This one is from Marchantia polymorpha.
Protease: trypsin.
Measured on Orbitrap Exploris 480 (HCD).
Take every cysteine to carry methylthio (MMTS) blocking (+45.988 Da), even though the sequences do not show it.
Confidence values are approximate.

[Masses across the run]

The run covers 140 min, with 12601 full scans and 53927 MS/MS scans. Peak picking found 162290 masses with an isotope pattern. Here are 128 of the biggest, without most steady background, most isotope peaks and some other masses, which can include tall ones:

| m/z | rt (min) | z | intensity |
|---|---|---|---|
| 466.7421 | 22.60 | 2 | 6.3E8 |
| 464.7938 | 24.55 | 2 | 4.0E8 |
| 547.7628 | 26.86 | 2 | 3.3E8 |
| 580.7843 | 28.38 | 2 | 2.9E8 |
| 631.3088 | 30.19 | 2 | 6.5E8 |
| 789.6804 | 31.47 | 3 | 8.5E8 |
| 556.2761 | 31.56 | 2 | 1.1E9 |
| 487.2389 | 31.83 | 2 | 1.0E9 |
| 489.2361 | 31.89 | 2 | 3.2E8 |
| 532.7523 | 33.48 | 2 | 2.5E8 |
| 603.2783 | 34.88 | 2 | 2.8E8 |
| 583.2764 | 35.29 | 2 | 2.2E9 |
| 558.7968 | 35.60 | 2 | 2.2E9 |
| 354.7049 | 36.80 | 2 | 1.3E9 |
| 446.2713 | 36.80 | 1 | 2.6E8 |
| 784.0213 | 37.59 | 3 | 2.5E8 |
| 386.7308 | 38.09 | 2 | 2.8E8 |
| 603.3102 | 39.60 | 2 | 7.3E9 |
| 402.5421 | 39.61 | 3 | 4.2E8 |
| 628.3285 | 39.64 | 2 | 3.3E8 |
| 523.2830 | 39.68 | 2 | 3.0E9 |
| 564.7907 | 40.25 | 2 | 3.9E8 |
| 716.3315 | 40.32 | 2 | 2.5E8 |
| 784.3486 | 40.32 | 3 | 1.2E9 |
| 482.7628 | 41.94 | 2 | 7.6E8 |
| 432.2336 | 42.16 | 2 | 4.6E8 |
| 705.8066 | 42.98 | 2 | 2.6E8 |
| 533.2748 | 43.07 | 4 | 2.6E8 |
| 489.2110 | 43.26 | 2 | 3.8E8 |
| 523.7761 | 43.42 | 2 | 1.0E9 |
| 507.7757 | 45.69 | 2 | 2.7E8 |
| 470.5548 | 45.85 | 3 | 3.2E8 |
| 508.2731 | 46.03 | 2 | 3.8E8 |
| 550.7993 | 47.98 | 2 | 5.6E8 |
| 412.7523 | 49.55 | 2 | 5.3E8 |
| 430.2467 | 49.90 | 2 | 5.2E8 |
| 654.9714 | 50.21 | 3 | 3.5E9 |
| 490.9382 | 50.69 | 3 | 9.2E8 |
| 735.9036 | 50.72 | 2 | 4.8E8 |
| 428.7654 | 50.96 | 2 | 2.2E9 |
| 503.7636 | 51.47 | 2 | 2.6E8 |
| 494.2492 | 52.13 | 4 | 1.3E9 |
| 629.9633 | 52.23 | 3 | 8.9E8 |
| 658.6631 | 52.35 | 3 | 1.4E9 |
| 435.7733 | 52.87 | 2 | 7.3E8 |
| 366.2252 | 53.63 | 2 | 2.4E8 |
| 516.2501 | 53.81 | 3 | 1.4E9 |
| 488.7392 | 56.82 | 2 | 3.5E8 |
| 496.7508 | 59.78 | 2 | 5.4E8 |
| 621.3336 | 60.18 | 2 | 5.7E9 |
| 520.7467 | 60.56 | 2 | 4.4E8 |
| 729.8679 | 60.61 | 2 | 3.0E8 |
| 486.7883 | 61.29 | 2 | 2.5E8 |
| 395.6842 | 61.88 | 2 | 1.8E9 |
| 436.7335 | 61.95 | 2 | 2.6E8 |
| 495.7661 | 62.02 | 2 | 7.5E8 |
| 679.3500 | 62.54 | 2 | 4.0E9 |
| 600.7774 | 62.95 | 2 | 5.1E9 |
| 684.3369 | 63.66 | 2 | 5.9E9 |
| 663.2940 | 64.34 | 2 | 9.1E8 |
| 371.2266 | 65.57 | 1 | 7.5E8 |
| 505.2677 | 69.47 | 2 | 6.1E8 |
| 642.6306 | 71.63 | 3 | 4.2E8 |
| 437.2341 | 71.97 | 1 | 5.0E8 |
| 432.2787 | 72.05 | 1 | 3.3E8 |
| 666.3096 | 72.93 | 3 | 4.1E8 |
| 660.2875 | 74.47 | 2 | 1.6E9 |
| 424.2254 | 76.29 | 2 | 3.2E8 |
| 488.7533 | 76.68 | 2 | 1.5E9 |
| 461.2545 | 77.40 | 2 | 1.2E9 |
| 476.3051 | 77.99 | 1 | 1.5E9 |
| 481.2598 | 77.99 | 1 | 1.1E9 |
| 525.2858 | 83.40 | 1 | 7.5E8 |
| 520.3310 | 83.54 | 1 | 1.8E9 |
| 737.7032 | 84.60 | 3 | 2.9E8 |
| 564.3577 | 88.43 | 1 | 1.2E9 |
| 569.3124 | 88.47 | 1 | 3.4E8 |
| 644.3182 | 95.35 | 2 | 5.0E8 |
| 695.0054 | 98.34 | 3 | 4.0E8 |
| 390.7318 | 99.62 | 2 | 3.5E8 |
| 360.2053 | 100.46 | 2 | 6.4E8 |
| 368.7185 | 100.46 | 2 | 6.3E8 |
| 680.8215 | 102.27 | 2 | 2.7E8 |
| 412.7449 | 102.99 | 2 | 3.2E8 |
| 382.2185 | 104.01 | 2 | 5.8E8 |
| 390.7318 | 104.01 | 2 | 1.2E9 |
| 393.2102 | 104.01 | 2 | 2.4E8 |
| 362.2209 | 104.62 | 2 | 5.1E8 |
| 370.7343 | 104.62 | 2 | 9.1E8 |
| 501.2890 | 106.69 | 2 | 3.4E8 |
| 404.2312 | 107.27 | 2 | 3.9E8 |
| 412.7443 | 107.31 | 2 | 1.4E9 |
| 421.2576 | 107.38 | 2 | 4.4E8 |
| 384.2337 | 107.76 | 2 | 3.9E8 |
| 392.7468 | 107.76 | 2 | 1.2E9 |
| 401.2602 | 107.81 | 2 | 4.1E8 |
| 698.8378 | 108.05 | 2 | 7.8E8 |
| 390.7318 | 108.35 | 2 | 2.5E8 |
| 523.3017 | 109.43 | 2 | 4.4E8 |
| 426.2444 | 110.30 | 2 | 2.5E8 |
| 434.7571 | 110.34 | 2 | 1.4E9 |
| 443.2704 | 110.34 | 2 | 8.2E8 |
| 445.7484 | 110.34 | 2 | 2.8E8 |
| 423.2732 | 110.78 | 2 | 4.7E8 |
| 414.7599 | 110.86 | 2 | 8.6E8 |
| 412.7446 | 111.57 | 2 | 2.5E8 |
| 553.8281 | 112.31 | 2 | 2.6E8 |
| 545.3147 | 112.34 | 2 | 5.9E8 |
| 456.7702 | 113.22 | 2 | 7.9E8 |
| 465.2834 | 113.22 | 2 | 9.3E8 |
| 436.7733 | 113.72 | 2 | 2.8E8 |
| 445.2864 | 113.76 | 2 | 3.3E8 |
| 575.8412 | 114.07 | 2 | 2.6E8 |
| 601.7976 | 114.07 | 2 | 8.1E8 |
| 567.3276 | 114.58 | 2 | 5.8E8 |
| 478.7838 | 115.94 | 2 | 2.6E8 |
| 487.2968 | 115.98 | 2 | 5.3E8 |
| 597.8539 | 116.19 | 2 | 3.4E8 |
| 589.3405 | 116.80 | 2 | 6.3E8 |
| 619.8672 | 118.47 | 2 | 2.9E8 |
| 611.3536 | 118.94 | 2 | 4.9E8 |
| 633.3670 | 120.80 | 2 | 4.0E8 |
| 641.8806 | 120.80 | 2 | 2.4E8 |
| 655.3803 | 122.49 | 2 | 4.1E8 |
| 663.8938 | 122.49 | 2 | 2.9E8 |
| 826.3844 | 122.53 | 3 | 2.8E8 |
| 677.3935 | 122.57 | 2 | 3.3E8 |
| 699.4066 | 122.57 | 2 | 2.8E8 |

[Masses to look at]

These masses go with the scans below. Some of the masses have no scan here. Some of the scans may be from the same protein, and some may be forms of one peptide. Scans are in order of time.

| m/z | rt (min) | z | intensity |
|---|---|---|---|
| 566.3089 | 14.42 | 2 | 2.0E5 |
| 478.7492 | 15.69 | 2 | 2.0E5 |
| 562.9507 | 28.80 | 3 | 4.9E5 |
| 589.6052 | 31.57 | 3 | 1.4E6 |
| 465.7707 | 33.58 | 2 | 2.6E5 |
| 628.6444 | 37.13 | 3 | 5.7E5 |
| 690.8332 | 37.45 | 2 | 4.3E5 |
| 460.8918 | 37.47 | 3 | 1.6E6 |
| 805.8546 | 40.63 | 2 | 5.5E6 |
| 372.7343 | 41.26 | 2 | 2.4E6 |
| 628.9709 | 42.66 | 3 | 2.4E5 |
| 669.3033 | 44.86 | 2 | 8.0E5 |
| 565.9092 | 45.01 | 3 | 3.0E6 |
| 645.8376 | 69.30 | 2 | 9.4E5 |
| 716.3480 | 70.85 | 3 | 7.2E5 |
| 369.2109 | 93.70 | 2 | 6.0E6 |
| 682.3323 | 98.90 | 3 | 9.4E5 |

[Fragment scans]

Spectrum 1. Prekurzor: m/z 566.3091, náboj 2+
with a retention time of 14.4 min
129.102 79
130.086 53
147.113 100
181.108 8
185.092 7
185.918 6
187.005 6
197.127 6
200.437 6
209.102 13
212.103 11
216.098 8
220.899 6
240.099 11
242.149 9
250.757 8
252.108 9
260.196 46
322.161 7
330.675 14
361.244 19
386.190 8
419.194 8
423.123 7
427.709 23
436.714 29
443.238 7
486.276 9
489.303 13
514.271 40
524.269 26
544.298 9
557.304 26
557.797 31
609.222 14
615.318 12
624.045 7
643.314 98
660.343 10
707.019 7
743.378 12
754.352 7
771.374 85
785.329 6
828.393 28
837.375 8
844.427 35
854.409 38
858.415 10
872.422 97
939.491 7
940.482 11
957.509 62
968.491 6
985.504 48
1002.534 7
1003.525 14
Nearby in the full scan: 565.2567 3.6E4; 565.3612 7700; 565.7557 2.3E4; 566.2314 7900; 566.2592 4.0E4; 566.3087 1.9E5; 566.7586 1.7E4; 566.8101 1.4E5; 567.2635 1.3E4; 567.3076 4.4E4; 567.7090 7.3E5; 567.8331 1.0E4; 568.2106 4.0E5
Fragment annotation: y1 147.11; y2 260.20; y3 361.24; y4 489.30; b4 443.24; b5 514.27; b6 643.31; b6^2 322.16; b7 771.37; b7^2 386.19; b8 872.42; b8^2 436.71; b9 985.50; y1-18 129.10; y1-17 130.09; b7-17 754.35; b8-18 854.41; b8-18^2 427.71; a5 486.28; a6 615.32; a7 743.38; a8 844.43; a9 957.51; prec-18^2 557.30; prec-17^2 557.80; int. QS 216.10
Leading candidate: RAQSAEQTLK (secure)
Protein: Uncharacterized protein (AXG93_3128s1140, A0A176WED1)

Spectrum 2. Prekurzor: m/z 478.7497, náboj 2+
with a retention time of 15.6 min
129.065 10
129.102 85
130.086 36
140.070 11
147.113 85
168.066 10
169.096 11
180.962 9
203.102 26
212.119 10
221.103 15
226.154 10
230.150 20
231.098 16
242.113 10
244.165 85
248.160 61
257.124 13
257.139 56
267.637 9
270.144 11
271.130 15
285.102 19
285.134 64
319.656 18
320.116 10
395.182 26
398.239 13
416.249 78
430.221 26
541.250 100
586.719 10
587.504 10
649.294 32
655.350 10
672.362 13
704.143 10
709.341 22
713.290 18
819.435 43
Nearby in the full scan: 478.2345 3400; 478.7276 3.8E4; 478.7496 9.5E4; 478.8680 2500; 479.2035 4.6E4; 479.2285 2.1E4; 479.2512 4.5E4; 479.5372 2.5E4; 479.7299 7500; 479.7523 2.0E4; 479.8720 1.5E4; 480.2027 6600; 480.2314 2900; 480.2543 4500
Fragment annotation: y1 147.11; y2 248.16; y4 416.25; y6 672.36; y7 819.44; b2 285.13; b4 541.25; b4^2 271.13; b5^2 319.66; b6 709.34; y1-18 129.10; y1-17 130.09; y2-18 230.15; y4-18 398.24; b3-18 395.18; a2 257.14; int. PA 169.10; int. QQ 257.12; int. PAT 270.14
Leading candidate: HFQQPATK (secure)
Protein: Phospholipid-transporting ATPase (Mp_4g23410, A0AAF6BCY8)

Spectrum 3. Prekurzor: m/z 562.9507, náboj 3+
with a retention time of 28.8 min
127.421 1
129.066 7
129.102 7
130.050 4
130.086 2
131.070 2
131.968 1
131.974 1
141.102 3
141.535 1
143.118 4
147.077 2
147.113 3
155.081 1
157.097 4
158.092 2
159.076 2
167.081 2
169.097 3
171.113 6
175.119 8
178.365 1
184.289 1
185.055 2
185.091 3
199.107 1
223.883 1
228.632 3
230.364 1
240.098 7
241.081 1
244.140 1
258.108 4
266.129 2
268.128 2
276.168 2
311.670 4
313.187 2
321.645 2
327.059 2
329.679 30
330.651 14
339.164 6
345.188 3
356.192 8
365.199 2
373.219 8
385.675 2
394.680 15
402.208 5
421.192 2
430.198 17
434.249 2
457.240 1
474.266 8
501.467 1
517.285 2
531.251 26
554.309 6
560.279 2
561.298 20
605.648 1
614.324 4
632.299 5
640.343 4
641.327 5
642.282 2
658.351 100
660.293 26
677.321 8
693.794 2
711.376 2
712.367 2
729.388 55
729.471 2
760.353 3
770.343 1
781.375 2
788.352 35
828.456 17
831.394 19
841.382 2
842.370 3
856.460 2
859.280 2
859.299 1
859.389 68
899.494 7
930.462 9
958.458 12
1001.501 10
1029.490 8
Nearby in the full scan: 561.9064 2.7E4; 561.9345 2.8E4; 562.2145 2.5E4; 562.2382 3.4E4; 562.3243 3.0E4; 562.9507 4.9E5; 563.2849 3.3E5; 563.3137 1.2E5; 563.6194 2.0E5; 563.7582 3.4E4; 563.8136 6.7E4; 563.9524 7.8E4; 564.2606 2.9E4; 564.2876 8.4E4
Fragment annotation: y1 175.12; y2 276.17; y3 373.22; y4 474.27; y5 561.30; y6 658.35; y6^2 329.68; y7 729.39; y7^2 365.20; y8 828.46; y9 899.49; b2 244.14; b3 345.19; b4 402.21; b5 531.25; b5^2 266.13; b6 660.29; b6^2 330.65; b7 788.35; b7^2 394.68; b8 859.39; b8^2 430.20; b9 958.46; b10 1029.49; y1-17 158.09; y3-17 356.19; y4-17 457.24; y4-18^2 228.63; y6-18 640.34; y6-17 641.33; y7-18 711.38; y7-17 712.37; b6-18 642.28; b6-18^2 321.65; b7-18 770.34; b7-18^2 385.68; b8-18 841.38; b8-17 842.37; b8-18^2 421.19; a6 632.30; a7 760.35; a8 831.39; a9 930.46; a10 1001.50; int. AP-28 141.10; int. AV-28 143.12; int. PS-28 157.10; int. TG 159.08; int. PS-18 167.08; int. AP 169.10; int. AV 171.11; int. PS 185.09; int. TP 199.11; int. EQ-18 240.10; int. EQ 258.11
Leading candidate: RSTGEEQAVAPSTPTR (secure)
Protein: RIN4 pathogenic type III effector avirulence factor Avr cleavage site domain-containing protein (AXG93_4689s1490, A0A176WMZ1)

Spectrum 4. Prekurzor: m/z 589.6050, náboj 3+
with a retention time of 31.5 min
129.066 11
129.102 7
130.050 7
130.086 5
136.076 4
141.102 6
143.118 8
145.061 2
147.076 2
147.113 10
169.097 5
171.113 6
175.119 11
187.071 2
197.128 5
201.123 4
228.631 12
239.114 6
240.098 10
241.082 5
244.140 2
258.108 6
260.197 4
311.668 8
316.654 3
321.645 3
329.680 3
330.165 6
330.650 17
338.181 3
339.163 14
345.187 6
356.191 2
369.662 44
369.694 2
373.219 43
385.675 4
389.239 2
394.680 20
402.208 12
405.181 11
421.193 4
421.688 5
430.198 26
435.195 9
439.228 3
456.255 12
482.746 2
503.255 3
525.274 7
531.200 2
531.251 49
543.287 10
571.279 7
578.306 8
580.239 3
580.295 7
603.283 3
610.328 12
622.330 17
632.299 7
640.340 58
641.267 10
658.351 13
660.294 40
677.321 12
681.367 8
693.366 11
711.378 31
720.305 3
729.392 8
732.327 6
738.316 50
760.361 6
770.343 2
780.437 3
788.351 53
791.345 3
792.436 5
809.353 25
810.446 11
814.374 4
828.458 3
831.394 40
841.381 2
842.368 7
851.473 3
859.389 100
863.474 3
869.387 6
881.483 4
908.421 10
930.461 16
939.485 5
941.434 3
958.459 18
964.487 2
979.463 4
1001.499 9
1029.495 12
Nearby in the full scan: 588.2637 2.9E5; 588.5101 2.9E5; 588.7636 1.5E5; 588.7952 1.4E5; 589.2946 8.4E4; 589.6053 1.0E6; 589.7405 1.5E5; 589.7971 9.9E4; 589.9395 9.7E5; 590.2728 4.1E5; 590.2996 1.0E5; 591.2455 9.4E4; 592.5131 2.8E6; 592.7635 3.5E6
Relative to scan 3, the neutral mass is about 79.96 Da heavier. The peaks in common include scan 3's b7, b7^2, b8, b8^2, b9, b10, y1 and y3. Shifted by that mass, divided by the ion's charge: that scan's y5 to 641.27, y6 to 738.32, y6^2 to 369.66, y7 to 809.35, y7^2 to 405.18.
Fragment annotation: y1 175.12; y3 373.22; y5 641.27; y6 738.32; y6^2 369.66; y7 809.35; y7^2 405.18; y8 908.42; y9 979.46; b2 244.14; b3 345.19; b4 402.21; b5 531.25; b6 660.29; b6^2 330.65; b7 788.35; b7^2 394.68; b8 859.39; b8^2 430.20; b9 958.46; b10 1029.50; y3-17 356.19; y4-98 456.26; y4-98^2 228.63; y5-98 543.29; y6-98 640.34; y6-18 720.31; y7-98 711.38; y7-18 791.35; y8-98 810.45; y9-98 881.48; b6-18^2 321.65; b7-18 770.34; b7-18^2 385.68; b8-18 841.38; b8-17 842.37; b8-18^2 421.19; b8-17^2 421.69; b9-17 941.43; a5 503.26; a6 632.30; a7 760.36; a8 831.39; a9 930.46; a10 1001.50; int. AP-28 141.10; int. AV-28 143.12; int. AP 169.10; int. AV 171.11; int. GE 187.07; int. EQ-18 240.10; int. EQ 258.11
Leading candidate: RSTGEEQAVAPST[+79.9663]PTR (secure)
Protein: RIN4 pathogenic type III effector avirulence factor Avr cleavage site domain-containing protein (AXG93_4689s1490, A0A176WMZ1)

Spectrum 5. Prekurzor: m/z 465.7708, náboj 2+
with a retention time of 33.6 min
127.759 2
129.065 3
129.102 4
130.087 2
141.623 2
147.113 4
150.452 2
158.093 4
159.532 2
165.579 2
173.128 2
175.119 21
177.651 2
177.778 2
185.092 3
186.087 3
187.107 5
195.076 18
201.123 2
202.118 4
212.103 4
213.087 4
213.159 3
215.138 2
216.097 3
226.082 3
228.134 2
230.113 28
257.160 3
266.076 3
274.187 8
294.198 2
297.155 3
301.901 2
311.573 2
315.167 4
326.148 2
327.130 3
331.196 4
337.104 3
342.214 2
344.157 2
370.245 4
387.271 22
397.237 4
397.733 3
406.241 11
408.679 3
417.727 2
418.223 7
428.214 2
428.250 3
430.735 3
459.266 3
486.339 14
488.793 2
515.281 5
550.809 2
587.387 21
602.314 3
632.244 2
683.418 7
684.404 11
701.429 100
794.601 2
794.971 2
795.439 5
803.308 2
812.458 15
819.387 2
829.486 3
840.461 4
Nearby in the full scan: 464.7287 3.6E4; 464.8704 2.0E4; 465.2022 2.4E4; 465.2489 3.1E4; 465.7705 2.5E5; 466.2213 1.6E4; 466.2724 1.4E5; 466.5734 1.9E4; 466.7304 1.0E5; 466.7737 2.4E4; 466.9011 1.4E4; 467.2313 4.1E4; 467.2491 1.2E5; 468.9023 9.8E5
Fragment annotation: y1 175.12; y2 274.19; y3 387.27; y4 486.34; y5 587.39; y5^2 294.20; y6 701.43; y7 829.49; b2 230.11; b3 344.16; y1-17 158.09; y2-17 257.16; y3-17 370.25; y6-18 683.42; y6-17 684.40; y6-18^2 342.21; y7-17 812.46; y7-18^2 406.24; b2-18 212.10; b2-17 213.09; b3-18 326.15; b3-17 327.13; a2 202.12; int. TV-28 173.13; int. TV 201.12; int. VL 213.16; int. NT 216.10; int. NTV-18 297.16; int. NTV 315.17; int. NTVL 428.25
Leading candidate: TQNTVLVR (secure)
Protein: Phospholipid-transporting ATPase (Mp_4g23410, A0AAF6BCY8)

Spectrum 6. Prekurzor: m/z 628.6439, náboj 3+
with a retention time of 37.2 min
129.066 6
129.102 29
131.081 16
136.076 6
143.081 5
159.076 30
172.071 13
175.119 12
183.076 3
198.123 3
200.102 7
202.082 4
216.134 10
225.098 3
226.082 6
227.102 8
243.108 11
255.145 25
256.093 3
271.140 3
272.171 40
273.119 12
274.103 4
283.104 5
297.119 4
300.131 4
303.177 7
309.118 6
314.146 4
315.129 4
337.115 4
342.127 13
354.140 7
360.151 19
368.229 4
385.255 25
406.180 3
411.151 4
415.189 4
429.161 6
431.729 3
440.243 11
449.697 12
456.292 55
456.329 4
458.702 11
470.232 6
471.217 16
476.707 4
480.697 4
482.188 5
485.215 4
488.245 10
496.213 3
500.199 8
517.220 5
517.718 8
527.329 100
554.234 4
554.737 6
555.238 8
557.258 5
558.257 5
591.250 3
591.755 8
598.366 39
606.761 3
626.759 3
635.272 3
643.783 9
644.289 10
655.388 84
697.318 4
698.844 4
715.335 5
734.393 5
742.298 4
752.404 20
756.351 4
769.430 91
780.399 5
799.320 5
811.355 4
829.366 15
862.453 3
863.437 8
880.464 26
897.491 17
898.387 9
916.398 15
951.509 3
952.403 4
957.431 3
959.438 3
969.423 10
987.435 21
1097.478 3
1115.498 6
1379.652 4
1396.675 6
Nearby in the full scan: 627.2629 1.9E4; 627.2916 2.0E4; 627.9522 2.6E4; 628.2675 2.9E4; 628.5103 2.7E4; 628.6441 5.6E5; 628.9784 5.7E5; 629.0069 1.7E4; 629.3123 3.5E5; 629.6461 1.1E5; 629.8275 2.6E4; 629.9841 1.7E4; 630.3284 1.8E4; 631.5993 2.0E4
Fragment annotation: y1 175.12; y2 272.17; y3 385.26; y4 456.29; y5 527.33; y6 598.37; y7 655.39; y8 769.43; y9 897.49; y14 1396.68; y14^2 698.84; b2 159.08; b3 273.12; b4 360.15; b5 488.25; b8 829.37; b8^2 415.19; b9 916.40; b9^2 458.70; b10 987.44; b11 1115.50; b13^2 643.78; y2-17 255.15; y3-17 368.23; y8-17 752.40; y9-17 880.46; y14-17 1379.65; b3-17 256.09; b5-18 470.23; b5-17 471.22; b7-17 697.32; b8-18 811.36; b8-18^2 406.18; b9-18 898.39; b9-18^2 449.70; b10-18 969.42; b10-18^2 485.22; b11-18 1097.48; b12-17^2 606.76; b13-17^2 635.27; a2 131.08; a10 959.44; int. GA 129.07; int. AA 143.08; int. GN 172.07; int. SK-18 198.12; int. AQ 200.10; int. NS 202.08; int. SK 216.13; int. PE 227.10; int. QN 243.11; int. GAAA 271.14; int. DSA 274.10; int. QNG 300.13; int. AQN 314.15; int. PED 342.13; int. PEDS 429.16; int. PEDSA 500.20; b13^2 M+1 644.29
Leading candidate: TGNSKPEDSAQNGAAALPR (secure)
Protein: RIN4 pathogenic type III effector avirulence factor Avr cleavage site domain-containing protein (AXG93_4689s1490, A0A176WMZ1)

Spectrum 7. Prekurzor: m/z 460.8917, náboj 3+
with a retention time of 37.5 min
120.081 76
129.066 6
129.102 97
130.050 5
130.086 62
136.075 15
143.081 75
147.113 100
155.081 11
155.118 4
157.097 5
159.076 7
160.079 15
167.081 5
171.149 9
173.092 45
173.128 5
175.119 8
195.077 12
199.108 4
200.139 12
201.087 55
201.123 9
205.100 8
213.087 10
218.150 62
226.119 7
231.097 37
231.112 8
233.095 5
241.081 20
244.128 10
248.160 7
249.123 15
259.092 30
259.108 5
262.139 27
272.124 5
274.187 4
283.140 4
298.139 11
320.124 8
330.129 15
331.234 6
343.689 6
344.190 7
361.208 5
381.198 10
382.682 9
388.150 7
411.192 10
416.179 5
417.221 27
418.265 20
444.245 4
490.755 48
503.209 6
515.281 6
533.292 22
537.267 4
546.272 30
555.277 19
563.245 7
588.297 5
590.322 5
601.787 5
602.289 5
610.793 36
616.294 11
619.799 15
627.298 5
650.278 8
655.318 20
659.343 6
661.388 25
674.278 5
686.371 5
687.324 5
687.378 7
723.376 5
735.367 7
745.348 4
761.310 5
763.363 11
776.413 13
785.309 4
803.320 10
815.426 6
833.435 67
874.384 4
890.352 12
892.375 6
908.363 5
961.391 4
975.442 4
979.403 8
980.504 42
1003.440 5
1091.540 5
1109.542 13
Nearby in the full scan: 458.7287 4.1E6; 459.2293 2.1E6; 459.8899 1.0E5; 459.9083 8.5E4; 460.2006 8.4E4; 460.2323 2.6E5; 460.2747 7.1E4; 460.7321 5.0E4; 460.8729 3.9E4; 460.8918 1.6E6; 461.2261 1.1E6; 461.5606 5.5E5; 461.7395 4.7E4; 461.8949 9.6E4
Fragment annotation: y1 147.11; y2 218.15; y3 331.23; y4 418.27; y5 533.29; y6 661.39; y7 776.41; y8 833.44; y8^2 417.22; y9 980.50; y9^2 490.76; y10 1109.54; y10^2 555.28; y11^2 619.80; y12^2 655.32; b2 143.08; b3 272.12; y1-18 129.10; y1-17 130.09; y2-18 200.14; y2-17 201.12; y5-18 515.28; y8-18 815.43; y10-18 1091.54; y10-18^2 546.27; y11-18^2 610.79; b8-17^2 416.18; a3 244.13; int. AE-28 173.09; int. AE 201.09; int. EE-28 231.10; int. EE-18 241.08; int. EE 259.09; int. FGD 320.12; int. AEE 330.13; int. KDSI 444.25; immonium F 120.08
Leading candidate: AAEEFGDKDSIAK (secure)
Protein: Phospholipid-transporting ATPase (Mp_4g23410, A0AAF6BCY8)

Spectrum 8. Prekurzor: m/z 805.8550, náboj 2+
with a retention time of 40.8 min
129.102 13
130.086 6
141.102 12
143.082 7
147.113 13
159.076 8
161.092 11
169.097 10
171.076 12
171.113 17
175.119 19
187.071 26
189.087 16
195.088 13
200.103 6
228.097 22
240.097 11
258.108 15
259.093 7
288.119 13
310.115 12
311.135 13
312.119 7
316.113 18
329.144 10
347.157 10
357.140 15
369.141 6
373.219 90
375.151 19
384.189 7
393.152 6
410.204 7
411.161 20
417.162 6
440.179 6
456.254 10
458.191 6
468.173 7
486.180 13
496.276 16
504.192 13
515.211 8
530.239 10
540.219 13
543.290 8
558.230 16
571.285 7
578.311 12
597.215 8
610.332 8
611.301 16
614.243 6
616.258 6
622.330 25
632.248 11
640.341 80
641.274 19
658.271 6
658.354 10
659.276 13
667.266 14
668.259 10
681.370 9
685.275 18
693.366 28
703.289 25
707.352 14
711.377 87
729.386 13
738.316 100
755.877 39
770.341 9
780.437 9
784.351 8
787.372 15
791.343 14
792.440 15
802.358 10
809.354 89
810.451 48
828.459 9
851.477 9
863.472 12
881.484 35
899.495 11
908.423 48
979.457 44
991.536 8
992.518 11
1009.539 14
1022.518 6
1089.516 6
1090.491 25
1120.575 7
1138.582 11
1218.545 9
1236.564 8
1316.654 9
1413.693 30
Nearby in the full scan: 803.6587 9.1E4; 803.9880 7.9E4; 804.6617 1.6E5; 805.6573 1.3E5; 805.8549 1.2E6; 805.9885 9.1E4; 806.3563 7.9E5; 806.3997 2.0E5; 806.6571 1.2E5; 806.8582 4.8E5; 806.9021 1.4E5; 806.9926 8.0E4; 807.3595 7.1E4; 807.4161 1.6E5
Against scan 4, this peptide measures about 156.10 Da lighter. The peaks in common include scan 4's y1, y3, y6, y7, y8 and y9. Shifted by that mass: scan 4's b3 to 189.09 (b2 here), b5 to 375.15 (b4 here), b6 to 504.19 (b5 here), b7 to 632.25 (b6 here), b8 to 703.29 (b7 here).
Fragment annotation: y1 175.12; y3 373.22; y6 738.32; y7 809.35; y8 908.42; y9 979.46; y11 1236.56; b2 189.09; b4 375.15; b5 504.19; b6 632.25; b7 703.29; b8 802.36; y4-98 456.25; y5-98 543.29; y6-98 640.34; y7-98 711.38; y7-18 791.34; y8-98 810.45; y9-98 881.48; y10-98 1009.54; y10-18 1089.52; y10-17 1090.49; y11-98 1138.58; y11-18 1218.55; b2-18 171.08; b3-18 228.10; b4-18 357.14; b5-18 486.18; b6-18 614.24; b7-18 685.28; b8-18 784.35; a2 161.09; a4 347.16; int. AP-28 141.10; int. TG 159.08; int. AP 169.10; int. AV 171.11; int. GE 187.07; int. QA 200.10; int. EQ-18 240.10; int. EQ 258.11; int. EE 259.09; int. TGE 288.12; int. EQA-18 311.14; int. GEE 316.11; int. EQA 329.14; int. TGEE 417.16; int. EEQA 458.19
Leading candidate: STGEEQAVAPST[+79.9663]PTR (probable); or STGEEQAVAPS[+79.9663]TPTR (outside chance)
Same sequence; the site is what is uncertain.
Protein: RIN4 pathogenic type III effector avirulence factor Avr cleavage site domain-containing protein (AXG93_4689s1490, A0A176WMZ1)

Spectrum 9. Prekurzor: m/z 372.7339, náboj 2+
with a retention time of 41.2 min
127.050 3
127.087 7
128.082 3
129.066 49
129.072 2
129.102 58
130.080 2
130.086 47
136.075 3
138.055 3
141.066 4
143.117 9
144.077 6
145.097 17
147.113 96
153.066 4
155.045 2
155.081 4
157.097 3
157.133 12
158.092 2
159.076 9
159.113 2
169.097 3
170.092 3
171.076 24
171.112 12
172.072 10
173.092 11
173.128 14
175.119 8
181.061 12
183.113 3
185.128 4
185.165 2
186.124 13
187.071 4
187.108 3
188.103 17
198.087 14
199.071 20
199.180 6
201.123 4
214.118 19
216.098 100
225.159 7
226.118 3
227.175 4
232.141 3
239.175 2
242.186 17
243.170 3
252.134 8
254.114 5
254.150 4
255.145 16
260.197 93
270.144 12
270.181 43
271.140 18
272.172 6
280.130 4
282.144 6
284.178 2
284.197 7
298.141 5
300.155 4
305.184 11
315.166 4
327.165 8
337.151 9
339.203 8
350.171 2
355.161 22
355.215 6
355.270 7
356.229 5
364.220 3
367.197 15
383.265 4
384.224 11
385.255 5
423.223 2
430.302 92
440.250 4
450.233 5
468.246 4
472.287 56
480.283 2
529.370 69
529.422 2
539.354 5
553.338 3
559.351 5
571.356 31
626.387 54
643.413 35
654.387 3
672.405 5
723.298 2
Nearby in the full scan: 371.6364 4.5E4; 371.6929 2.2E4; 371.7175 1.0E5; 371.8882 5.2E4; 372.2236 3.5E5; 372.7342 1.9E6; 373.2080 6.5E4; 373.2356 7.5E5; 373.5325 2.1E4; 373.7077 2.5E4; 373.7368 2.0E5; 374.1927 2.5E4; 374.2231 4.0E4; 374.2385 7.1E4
Fragment annotation: y1 147.11; y2 260.20; y4 430.30; y5 529.37; y6 643.41; b2 216.10; b3 315.17; y1-18 129.10; y1-17 130.09; y2-18 242.19; y2-17 243.17; y3-18 355.27; y6-17 626.39; b2-18 198.09; b2-17 199.07; b3-17 298.14; b4-17 355.16; b5-17 468.25; a2 188.10; prec-17^2 364.22; int. GI-28 143.12; int. VG 157.10; int. GI 171.11; int. NV-28 186.12; int. IL-28 199.18; int. NV 214.12; int. IL 227.18; int. VGI 270.18; int. NVG 271.14; int. GIL 284.20; int. VGIL 383.27; int. NVGI 384.22
Leading candidate: TNVGILK (favoured)
Protein: Desmoglein-1 (DSG1, Q02413, Homo sapiens), a common contaminant, if the peptide is right

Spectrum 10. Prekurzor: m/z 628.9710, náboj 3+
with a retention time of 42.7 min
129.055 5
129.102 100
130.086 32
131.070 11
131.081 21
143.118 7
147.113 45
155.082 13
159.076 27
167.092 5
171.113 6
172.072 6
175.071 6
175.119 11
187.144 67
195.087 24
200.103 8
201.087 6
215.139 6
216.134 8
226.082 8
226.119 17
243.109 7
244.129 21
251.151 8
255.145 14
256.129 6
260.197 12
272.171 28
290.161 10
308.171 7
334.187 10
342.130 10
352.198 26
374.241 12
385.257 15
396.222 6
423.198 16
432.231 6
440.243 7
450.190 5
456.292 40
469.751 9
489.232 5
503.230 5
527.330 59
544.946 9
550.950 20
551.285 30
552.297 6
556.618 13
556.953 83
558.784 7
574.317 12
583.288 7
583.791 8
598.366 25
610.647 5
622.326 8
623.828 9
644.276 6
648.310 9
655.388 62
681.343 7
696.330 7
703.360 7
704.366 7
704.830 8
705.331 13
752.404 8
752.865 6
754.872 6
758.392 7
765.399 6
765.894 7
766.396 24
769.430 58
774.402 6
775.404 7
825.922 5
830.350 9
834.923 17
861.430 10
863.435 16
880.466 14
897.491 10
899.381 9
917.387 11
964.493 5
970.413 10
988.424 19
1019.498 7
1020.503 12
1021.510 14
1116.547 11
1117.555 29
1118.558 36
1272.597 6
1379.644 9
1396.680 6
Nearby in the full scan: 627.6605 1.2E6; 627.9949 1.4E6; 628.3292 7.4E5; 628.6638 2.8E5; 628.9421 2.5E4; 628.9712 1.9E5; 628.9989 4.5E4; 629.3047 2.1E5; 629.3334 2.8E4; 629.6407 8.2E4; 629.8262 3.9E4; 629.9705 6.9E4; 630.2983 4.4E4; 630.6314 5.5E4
Against scan 6, the neutral mass is about 0.98 Da heavier. Shared peaks include that scan's y3, y4, y5, y6, y7, y8, y9 and y14. Shifted by that mass, divided by the ion's charge: scan 6's b5 to 489.23, b8 to 830.35, b9 to 917.39, b10 to 988.42, b13^2 to 644.28.
Fragment annotation: y1 175.12; y2 272.17; y3 385.26; y4 456.29; y5 527.33; y6 598.37; y7 655.39; y8 769.43; y9 897.49; y14 1396.68; b2 159.08; b5 489.23; b8 830.35; b9 917.39; b10 988.42; b13^2 644.28; y2-17 255.15; y8-17 752.40; y9-17 880.47; y14-17 1379.64; b9-18 899.38; b9-18^2 450.19; b10-18 970.41; a2 131.08; int. GAA 200.10; int. NGA 243.11; int. PED 342.13
Leading candidate: TGN[+0.9840]SKPEDSAQNGAAALPR (probable)
Protein: RIN4 pathogenic type III effector avirulence factor Avr cleavage site domain-containing protein (AXG93_4689s1490, A0A176WMZ1)

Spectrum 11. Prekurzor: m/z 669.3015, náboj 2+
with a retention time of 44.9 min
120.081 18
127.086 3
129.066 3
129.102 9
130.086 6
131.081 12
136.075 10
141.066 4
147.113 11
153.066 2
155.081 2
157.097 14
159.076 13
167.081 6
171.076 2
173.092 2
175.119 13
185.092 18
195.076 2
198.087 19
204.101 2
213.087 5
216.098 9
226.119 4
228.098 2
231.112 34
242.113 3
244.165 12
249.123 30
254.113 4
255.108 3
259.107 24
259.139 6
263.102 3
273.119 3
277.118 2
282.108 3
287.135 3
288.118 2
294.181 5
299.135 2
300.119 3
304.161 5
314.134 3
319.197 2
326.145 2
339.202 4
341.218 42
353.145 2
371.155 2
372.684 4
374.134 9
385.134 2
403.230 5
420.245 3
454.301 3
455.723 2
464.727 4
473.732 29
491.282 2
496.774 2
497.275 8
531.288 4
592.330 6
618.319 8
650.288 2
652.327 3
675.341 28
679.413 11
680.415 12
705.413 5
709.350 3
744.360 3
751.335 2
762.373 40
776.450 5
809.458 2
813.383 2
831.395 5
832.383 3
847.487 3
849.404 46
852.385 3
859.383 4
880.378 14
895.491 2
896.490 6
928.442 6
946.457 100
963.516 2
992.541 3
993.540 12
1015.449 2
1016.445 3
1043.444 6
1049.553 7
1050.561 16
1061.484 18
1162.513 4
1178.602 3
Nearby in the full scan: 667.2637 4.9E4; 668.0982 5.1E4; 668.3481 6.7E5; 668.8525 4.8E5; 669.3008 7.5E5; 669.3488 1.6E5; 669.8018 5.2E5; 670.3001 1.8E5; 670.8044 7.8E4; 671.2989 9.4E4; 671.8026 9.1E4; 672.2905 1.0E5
Fragment annotation: y1 175.12; y2 304.16; y3 403.23; y4 531.29; y5 618.32; y6 675.34; y7 762.37; y8 849.40; y9 946.46; y9^2 473.73; y10 1061.48; b2 277.12; y2-17 287.14; y7-18 744.36; y7-18^2 372.68; y8-18 831.40; y8-17 832.38; y9-18 928.44; y9-18^2 464.73; b2-18 259.11; b3-18 374.13; a2 249.12; int. PS-28 157.10; int. PS-18 167.08; int. PS 185.09; int. SQ-18 198.09; int. DP 213.09; int. SQ 216.10; int. GSQ-18 255.11; int. FD 263.10; int. GSQ 273.12; int. DPS-18 282.11; int. DPS 300.12; immonium F 120.08
Leading candidate: EFDPSSGSQVER (secure)
Protein: Phospholipid-transporting ATPase (Mp_4g23410, A0AAF6BCY8)

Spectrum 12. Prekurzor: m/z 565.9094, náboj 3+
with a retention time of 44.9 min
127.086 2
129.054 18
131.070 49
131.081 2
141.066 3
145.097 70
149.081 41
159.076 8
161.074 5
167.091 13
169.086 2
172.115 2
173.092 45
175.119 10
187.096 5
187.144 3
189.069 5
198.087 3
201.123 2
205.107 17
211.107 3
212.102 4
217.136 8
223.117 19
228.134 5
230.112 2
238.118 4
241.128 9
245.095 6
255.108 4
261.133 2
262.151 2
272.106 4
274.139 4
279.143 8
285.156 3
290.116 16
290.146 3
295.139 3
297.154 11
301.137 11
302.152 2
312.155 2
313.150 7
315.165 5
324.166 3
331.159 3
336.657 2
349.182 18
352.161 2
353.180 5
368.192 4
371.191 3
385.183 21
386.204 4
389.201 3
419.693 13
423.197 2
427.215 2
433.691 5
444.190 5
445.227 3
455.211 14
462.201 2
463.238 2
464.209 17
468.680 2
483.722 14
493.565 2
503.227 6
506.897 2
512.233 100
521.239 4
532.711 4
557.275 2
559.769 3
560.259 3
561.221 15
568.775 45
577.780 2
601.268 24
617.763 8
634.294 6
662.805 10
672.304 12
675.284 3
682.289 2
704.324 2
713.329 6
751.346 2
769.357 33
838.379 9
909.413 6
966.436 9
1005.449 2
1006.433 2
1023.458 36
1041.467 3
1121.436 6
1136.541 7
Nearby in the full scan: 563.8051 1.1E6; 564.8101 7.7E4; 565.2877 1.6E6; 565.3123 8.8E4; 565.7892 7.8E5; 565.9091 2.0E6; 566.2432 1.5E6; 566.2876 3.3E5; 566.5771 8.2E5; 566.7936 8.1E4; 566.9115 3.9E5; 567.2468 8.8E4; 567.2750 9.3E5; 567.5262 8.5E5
Fragment annotation: y1 175.12; y2 262.15; y3 349.18; y4 464.21; y5 601.27; y5^2 301.14; y6 672.30; y6^2 336.66; y7 769.36; y7^2 385.18; y8^2 468.68; y10^2 532.71; y11 1121.44; y11^2 561.22; y12^2 617.76; b2 173.09; b3 274.14; b4 331.16; b5 462.20; y7-18 751.35; y8-98 838.38; y8-98^2 419.69; y9-98 909.41; y9-98^2 455.21; y10-98 966.44; y10-98^2 483.72; y11-98 1023.46; y11-98^2 512.23; y12-98 1136.54; y12-98^2 568.78; y13-98^2 634.29; y14-98^2 662.81; y15-98^2 713.33; b4-18 313.15; b5-18 444.19; b6-18 557.28; a2 145.10; int. TG-28 131.08; int. TG-18 141.07; int. TG 159.08; int. GM-28 161.07; int. GM 189.07; int. ATG-18 212.10; int. LGG 228.13; int. ATG 230.11; int. TGM-18 272.11; int. TGM 290.12; int. GML 302.15
Leading candidate: TATGMLGGAS[+79.9663]PAHDSSR (secure)
Protein: RIN4 pathogenic type III effector avirulence factor Avr cleavage site domain-containing protein (AXG93_4689s1490, A0A176WMZ1)

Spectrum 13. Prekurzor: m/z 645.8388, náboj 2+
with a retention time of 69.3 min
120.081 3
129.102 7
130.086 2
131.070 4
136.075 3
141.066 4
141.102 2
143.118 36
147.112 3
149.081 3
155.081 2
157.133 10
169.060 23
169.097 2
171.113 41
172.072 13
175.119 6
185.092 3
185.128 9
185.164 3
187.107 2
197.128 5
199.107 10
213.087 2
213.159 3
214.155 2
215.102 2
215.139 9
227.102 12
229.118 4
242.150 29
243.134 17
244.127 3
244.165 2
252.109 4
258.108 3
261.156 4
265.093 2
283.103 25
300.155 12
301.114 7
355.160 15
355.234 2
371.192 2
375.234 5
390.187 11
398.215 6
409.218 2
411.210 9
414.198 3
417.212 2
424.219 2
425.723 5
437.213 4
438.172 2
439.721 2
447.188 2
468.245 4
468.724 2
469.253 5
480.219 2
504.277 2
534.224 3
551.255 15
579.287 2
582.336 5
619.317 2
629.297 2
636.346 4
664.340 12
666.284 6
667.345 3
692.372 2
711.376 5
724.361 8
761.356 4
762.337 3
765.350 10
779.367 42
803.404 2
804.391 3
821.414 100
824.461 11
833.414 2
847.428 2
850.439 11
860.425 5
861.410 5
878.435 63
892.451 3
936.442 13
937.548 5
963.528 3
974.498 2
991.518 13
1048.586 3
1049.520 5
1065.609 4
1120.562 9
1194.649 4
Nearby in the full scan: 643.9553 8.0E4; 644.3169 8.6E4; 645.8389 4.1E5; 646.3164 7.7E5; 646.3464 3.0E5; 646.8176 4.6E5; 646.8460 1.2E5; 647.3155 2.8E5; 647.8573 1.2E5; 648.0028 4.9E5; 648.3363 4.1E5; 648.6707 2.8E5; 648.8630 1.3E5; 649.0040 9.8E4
Fragment annotation: y1 175.12; y3 375.23; y4 504.28; y5 667.35; y6 724.36; y7 821.41; y7^2 411.21; y8 936.44; y8^2 468.72; y9 1049.52; y10 1120.56; b2 171.11; b3 242.15; b4 355.23; y7-18 803.40; y7-17 804.39; a2 143.12; a3 214.16; int. ALD 300.16; int. PGYE 447.19; immonium Y 136.08
Leading candidate: AVALDPGYESIR (secure)
Protein: ABC transporter domain-containing protein (Mp_7g16260, A0AAF6C0A6)

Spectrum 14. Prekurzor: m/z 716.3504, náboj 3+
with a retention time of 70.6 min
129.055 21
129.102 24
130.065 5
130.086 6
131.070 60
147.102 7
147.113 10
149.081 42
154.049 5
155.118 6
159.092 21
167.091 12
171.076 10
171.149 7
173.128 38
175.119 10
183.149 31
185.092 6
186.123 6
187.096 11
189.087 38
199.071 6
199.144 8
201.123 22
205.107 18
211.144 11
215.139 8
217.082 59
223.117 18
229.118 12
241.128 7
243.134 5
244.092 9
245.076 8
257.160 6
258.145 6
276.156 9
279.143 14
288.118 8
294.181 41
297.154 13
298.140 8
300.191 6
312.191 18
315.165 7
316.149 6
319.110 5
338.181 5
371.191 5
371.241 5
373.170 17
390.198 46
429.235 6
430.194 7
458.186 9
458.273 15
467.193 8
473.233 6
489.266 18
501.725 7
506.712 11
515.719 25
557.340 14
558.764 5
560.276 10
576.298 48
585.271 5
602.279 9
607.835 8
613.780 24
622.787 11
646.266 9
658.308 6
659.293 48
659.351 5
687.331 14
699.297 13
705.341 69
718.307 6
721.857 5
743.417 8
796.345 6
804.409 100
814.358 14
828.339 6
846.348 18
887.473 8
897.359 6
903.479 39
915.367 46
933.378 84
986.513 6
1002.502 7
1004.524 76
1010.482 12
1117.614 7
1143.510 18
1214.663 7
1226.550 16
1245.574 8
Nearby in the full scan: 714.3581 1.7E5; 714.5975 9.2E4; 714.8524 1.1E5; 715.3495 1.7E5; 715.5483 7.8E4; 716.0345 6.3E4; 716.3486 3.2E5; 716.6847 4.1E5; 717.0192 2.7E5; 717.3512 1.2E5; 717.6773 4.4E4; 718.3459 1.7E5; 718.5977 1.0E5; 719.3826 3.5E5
Fragment annotation: y1 147.11; y2 276.16; y3 390.20; y4 489.27; y5 576.30; y6 705.34; y7 804.41; y8 903.48; y9 1004.52; y10 1117.61; y11 1214.66; y11^2 607.84; b2 217.08; b3 288.12; b5 473.23; b6 602.28; b8 846.35; b9 933.38; b9^2 467.19; b10^2 515.72; b11 1143.51; b12^2 622.79; b14^2 721.86; y1-18 129.10; y1-17 130.09; y2-18 258.15; y3-17 373.17; y6-18 687.33; y9-18 986.51; b2-18 199.07; b7-18 699.30; b8-18 828.34; b9-18 915.37; b9-18^2 458.19; b10-18^2 506.71; b12-18 1226.55; b12-18^2 613.78; a2 189.09; int. VV-28 171.15; int. TV-28 173.13; int. PI-28 183.15; int. SP 185.09; int. GK 186.12; int. VV 199.14; int. TV 201.12; int. PI 211.14; int. IT 215.14; int. VE 229.12; int. NE 244.09; int. ED 245.08; int. AGK 257.16; int. PIT-18 294.18; int. GKE-18 297.15; int. VES-18 298.14; int. TVV 300.19; int. PIT 312.19; int. GKE 315.17; int. VES 316.15; int. TVVE 429.24; int. GKED 430.19
Leading candidate: SEAGKEDESPITVVESVNEK (secure)
Protein: ABC transporter domain-containing protein (Mp_7g16260, A0AAF6C0A6)

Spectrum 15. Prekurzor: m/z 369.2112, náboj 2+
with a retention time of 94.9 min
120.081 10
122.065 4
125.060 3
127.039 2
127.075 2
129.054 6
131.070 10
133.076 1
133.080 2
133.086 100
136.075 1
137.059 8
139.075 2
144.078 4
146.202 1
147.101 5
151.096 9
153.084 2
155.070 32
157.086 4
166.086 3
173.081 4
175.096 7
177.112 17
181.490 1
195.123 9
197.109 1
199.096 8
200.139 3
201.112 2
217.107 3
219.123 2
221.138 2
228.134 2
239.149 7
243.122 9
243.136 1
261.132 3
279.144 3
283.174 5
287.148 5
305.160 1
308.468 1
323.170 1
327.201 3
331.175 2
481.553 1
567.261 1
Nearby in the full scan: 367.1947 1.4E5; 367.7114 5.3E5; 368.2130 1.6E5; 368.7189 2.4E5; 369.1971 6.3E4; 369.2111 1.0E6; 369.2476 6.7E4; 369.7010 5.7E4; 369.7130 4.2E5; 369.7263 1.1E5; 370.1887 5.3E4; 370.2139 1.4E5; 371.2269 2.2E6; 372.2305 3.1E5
Fragment annotation: no assignments
Leading candidate: unknown

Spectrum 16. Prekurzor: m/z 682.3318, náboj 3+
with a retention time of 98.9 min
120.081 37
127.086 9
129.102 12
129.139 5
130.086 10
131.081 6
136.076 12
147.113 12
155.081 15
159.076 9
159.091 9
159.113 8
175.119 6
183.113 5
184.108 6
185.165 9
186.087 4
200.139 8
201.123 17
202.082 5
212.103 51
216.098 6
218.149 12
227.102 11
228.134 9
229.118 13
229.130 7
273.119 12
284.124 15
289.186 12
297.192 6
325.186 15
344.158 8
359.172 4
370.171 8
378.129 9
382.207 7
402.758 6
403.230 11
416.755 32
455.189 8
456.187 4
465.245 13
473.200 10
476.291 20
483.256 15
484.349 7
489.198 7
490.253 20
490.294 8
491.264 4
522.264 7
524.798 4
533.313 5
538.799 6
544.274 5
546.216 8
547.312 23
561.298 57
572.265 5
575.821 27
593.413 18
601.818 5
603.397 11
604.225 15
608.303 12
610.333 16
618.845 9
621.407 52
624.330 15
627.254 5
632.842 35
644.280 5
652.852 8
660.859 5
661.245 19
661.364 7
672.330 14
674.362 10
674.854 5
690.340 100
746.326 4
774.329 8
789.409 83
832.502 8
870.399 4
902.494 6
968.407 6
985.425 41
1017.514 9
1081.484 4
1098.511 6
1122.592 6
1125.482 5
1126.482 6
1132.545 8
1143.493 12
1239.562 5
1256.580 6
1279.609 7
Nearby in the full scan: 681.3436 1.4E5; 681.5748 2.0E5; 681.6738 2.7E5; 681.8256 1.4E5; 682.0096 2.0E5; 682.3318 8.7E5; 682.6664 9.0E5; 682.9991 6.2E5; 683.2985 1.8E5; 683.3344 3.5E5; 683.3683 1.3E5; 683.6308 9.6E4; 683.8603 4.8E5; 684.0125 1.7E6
Fragment annotation: y1 147.11; y2 218.15; y3 289.19; y4 403.23; y6 561.30; y7 690.34; y8 789.41; y9 902.49; y10 1017.51; y11 1132.55; y12 1279.61; b2 159.08; b4 370.17; b5 483.26; b11 1143.49; b12 1256.58; y1-18 129.10; y1-17 130.09; y2-18 200.14; y2-17 201.12; y6-17 544.27; y7-18 672.33; b5-18 465.25; b6-18 522.26; b11-18 1125.48; a2 131.08; a3 228.13; int. ASN 273.12; int. GPE 284.12; int. PNI 325.19; int. ASNA 344.16; int. FDD 378.13; int. PNIG 382.21; int. PEFD 489.20; int. PEFDD 604.23; int. PNIGPE 608.30; immonium F 120.08; b11-18 M+1 1126.48
Leading candidate: GTPNIGPEFDDIVEASNAAK (secure)
Protein: Major facilitator superfamily (MFS) profile domain-containing protein (AXG93_4461s1540, A0A176WRK6)

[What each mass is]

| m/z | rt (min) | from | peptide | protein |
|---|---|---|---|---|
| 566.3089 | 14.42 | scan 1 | RAQSAEQTLK | Uncharacterized protein (A0A176WED1) |
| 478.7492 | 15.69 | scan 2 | HFQQPATK | Phospholipid-transporting ATPase (A0AAF6BCY8) |
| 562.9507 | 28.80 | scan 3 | RSTGEEQAVAPSTPTR | RIN4 pathogenic type III effector avirulence factor Avr cleavage site domain-containing protein (A0A176WMZ1) |
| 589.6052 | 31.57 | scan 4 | RSTGEEQAVAPST[+79.9663]PTR | RIN4 pathogenic type III effector avirulence factor Avr cleavage site domain-containing protein (A0A176WMZ1) |
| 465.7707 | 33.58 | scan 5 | TQNTVLVR | Phospholipid-transporting ATPase (A0AAF6BCY8) |
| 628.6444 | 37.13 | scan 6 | TGNSKPEDSAQNGAAALPR | RIN4 pathogenic type III effector avirulence factor Avr cleavage site domain-containing protein (A0A176WMZ1) |
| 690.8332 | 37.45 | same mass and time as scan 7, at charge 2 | AAEEFGDKDSIAK | Phospholipid-transporting ATPase (A0AAF6BCY8) |
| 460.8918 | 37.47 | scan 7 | AAEEFGDKDSIAK | Phospholipid-transporting ATPase (A0AAF6BCY8) |
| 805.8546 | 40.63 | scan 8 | STGEEQAVAPST[+79.9663]PTR (site uncertain) | RIN4 pathogenic type III effector avirulence factor Avr cleavage site domain-containing protein (A0A176WMZ1) |
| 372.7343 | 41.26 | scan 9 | TNVGILK (uncertain) | DSG1 of Homo sapiens, a contaminant, if the peptide is right |
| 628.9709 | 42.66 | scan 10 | TGN[+0.9840]SKPEDSAQNGAAALPR | RIN4 pathogenic type III effector avirulence factor Avr cleavage site domain-containing protein (A0A176WMZ1) |
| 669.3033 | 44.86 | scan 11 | EFDPSSGSQVER | Phospholipid-transporting ATPase (A0AAF6BCY8) |
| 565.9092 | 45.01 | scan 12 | TATGMLGGAS[+79.9663]PAHDSSR | RIN4 pathogenic type III effector avirulence factor Avr cleavage site domain-containing protein (A0A176WMZ1) |
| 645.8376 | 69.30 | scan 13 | AVALDPGYESIR | ABC transporter domain-containing protein (A0AAF6C0A6) |
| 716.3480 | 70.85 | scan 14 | SEAGKEDESPITVVESVNEK | ABC transporter domain-containing protein (A0AAF6C0A6) |
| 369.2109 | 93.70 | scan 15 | not assigned | - |
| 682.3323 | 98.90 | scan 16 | GTPNIGPEFDDIVEASNAAK | Major facilitator superfamily (MFS) profile domain-containing protein (A0A176WRK6) |

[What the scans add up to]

- Scans 2, 5, 7 and 11: 4 peptides of Phospholipid-transporting ATPase (Mp_4g23410, A0AAF6BCY8). These scans cover residues 55-62, 573-592 and 775-787 of its 1231 residues.
- Scans 3, 4, 6, 8, 10 and 12: 4 peptides of RIN4 pathogenic type III effector avirulence factor Avr cleavage site domain-containing protein (AXG93_4689s1490, A0A176WMZ1). These scans cover residues 181-197, 200-215 and 221-239 of its 425 residues.
- Scans 13 and 14: 2 peptides of ABC transporter domain-containing protein (Mp_7g16260, A0AAF6C0A6). These scans cover residues 311-322 and 658-677 of its 1712 residues.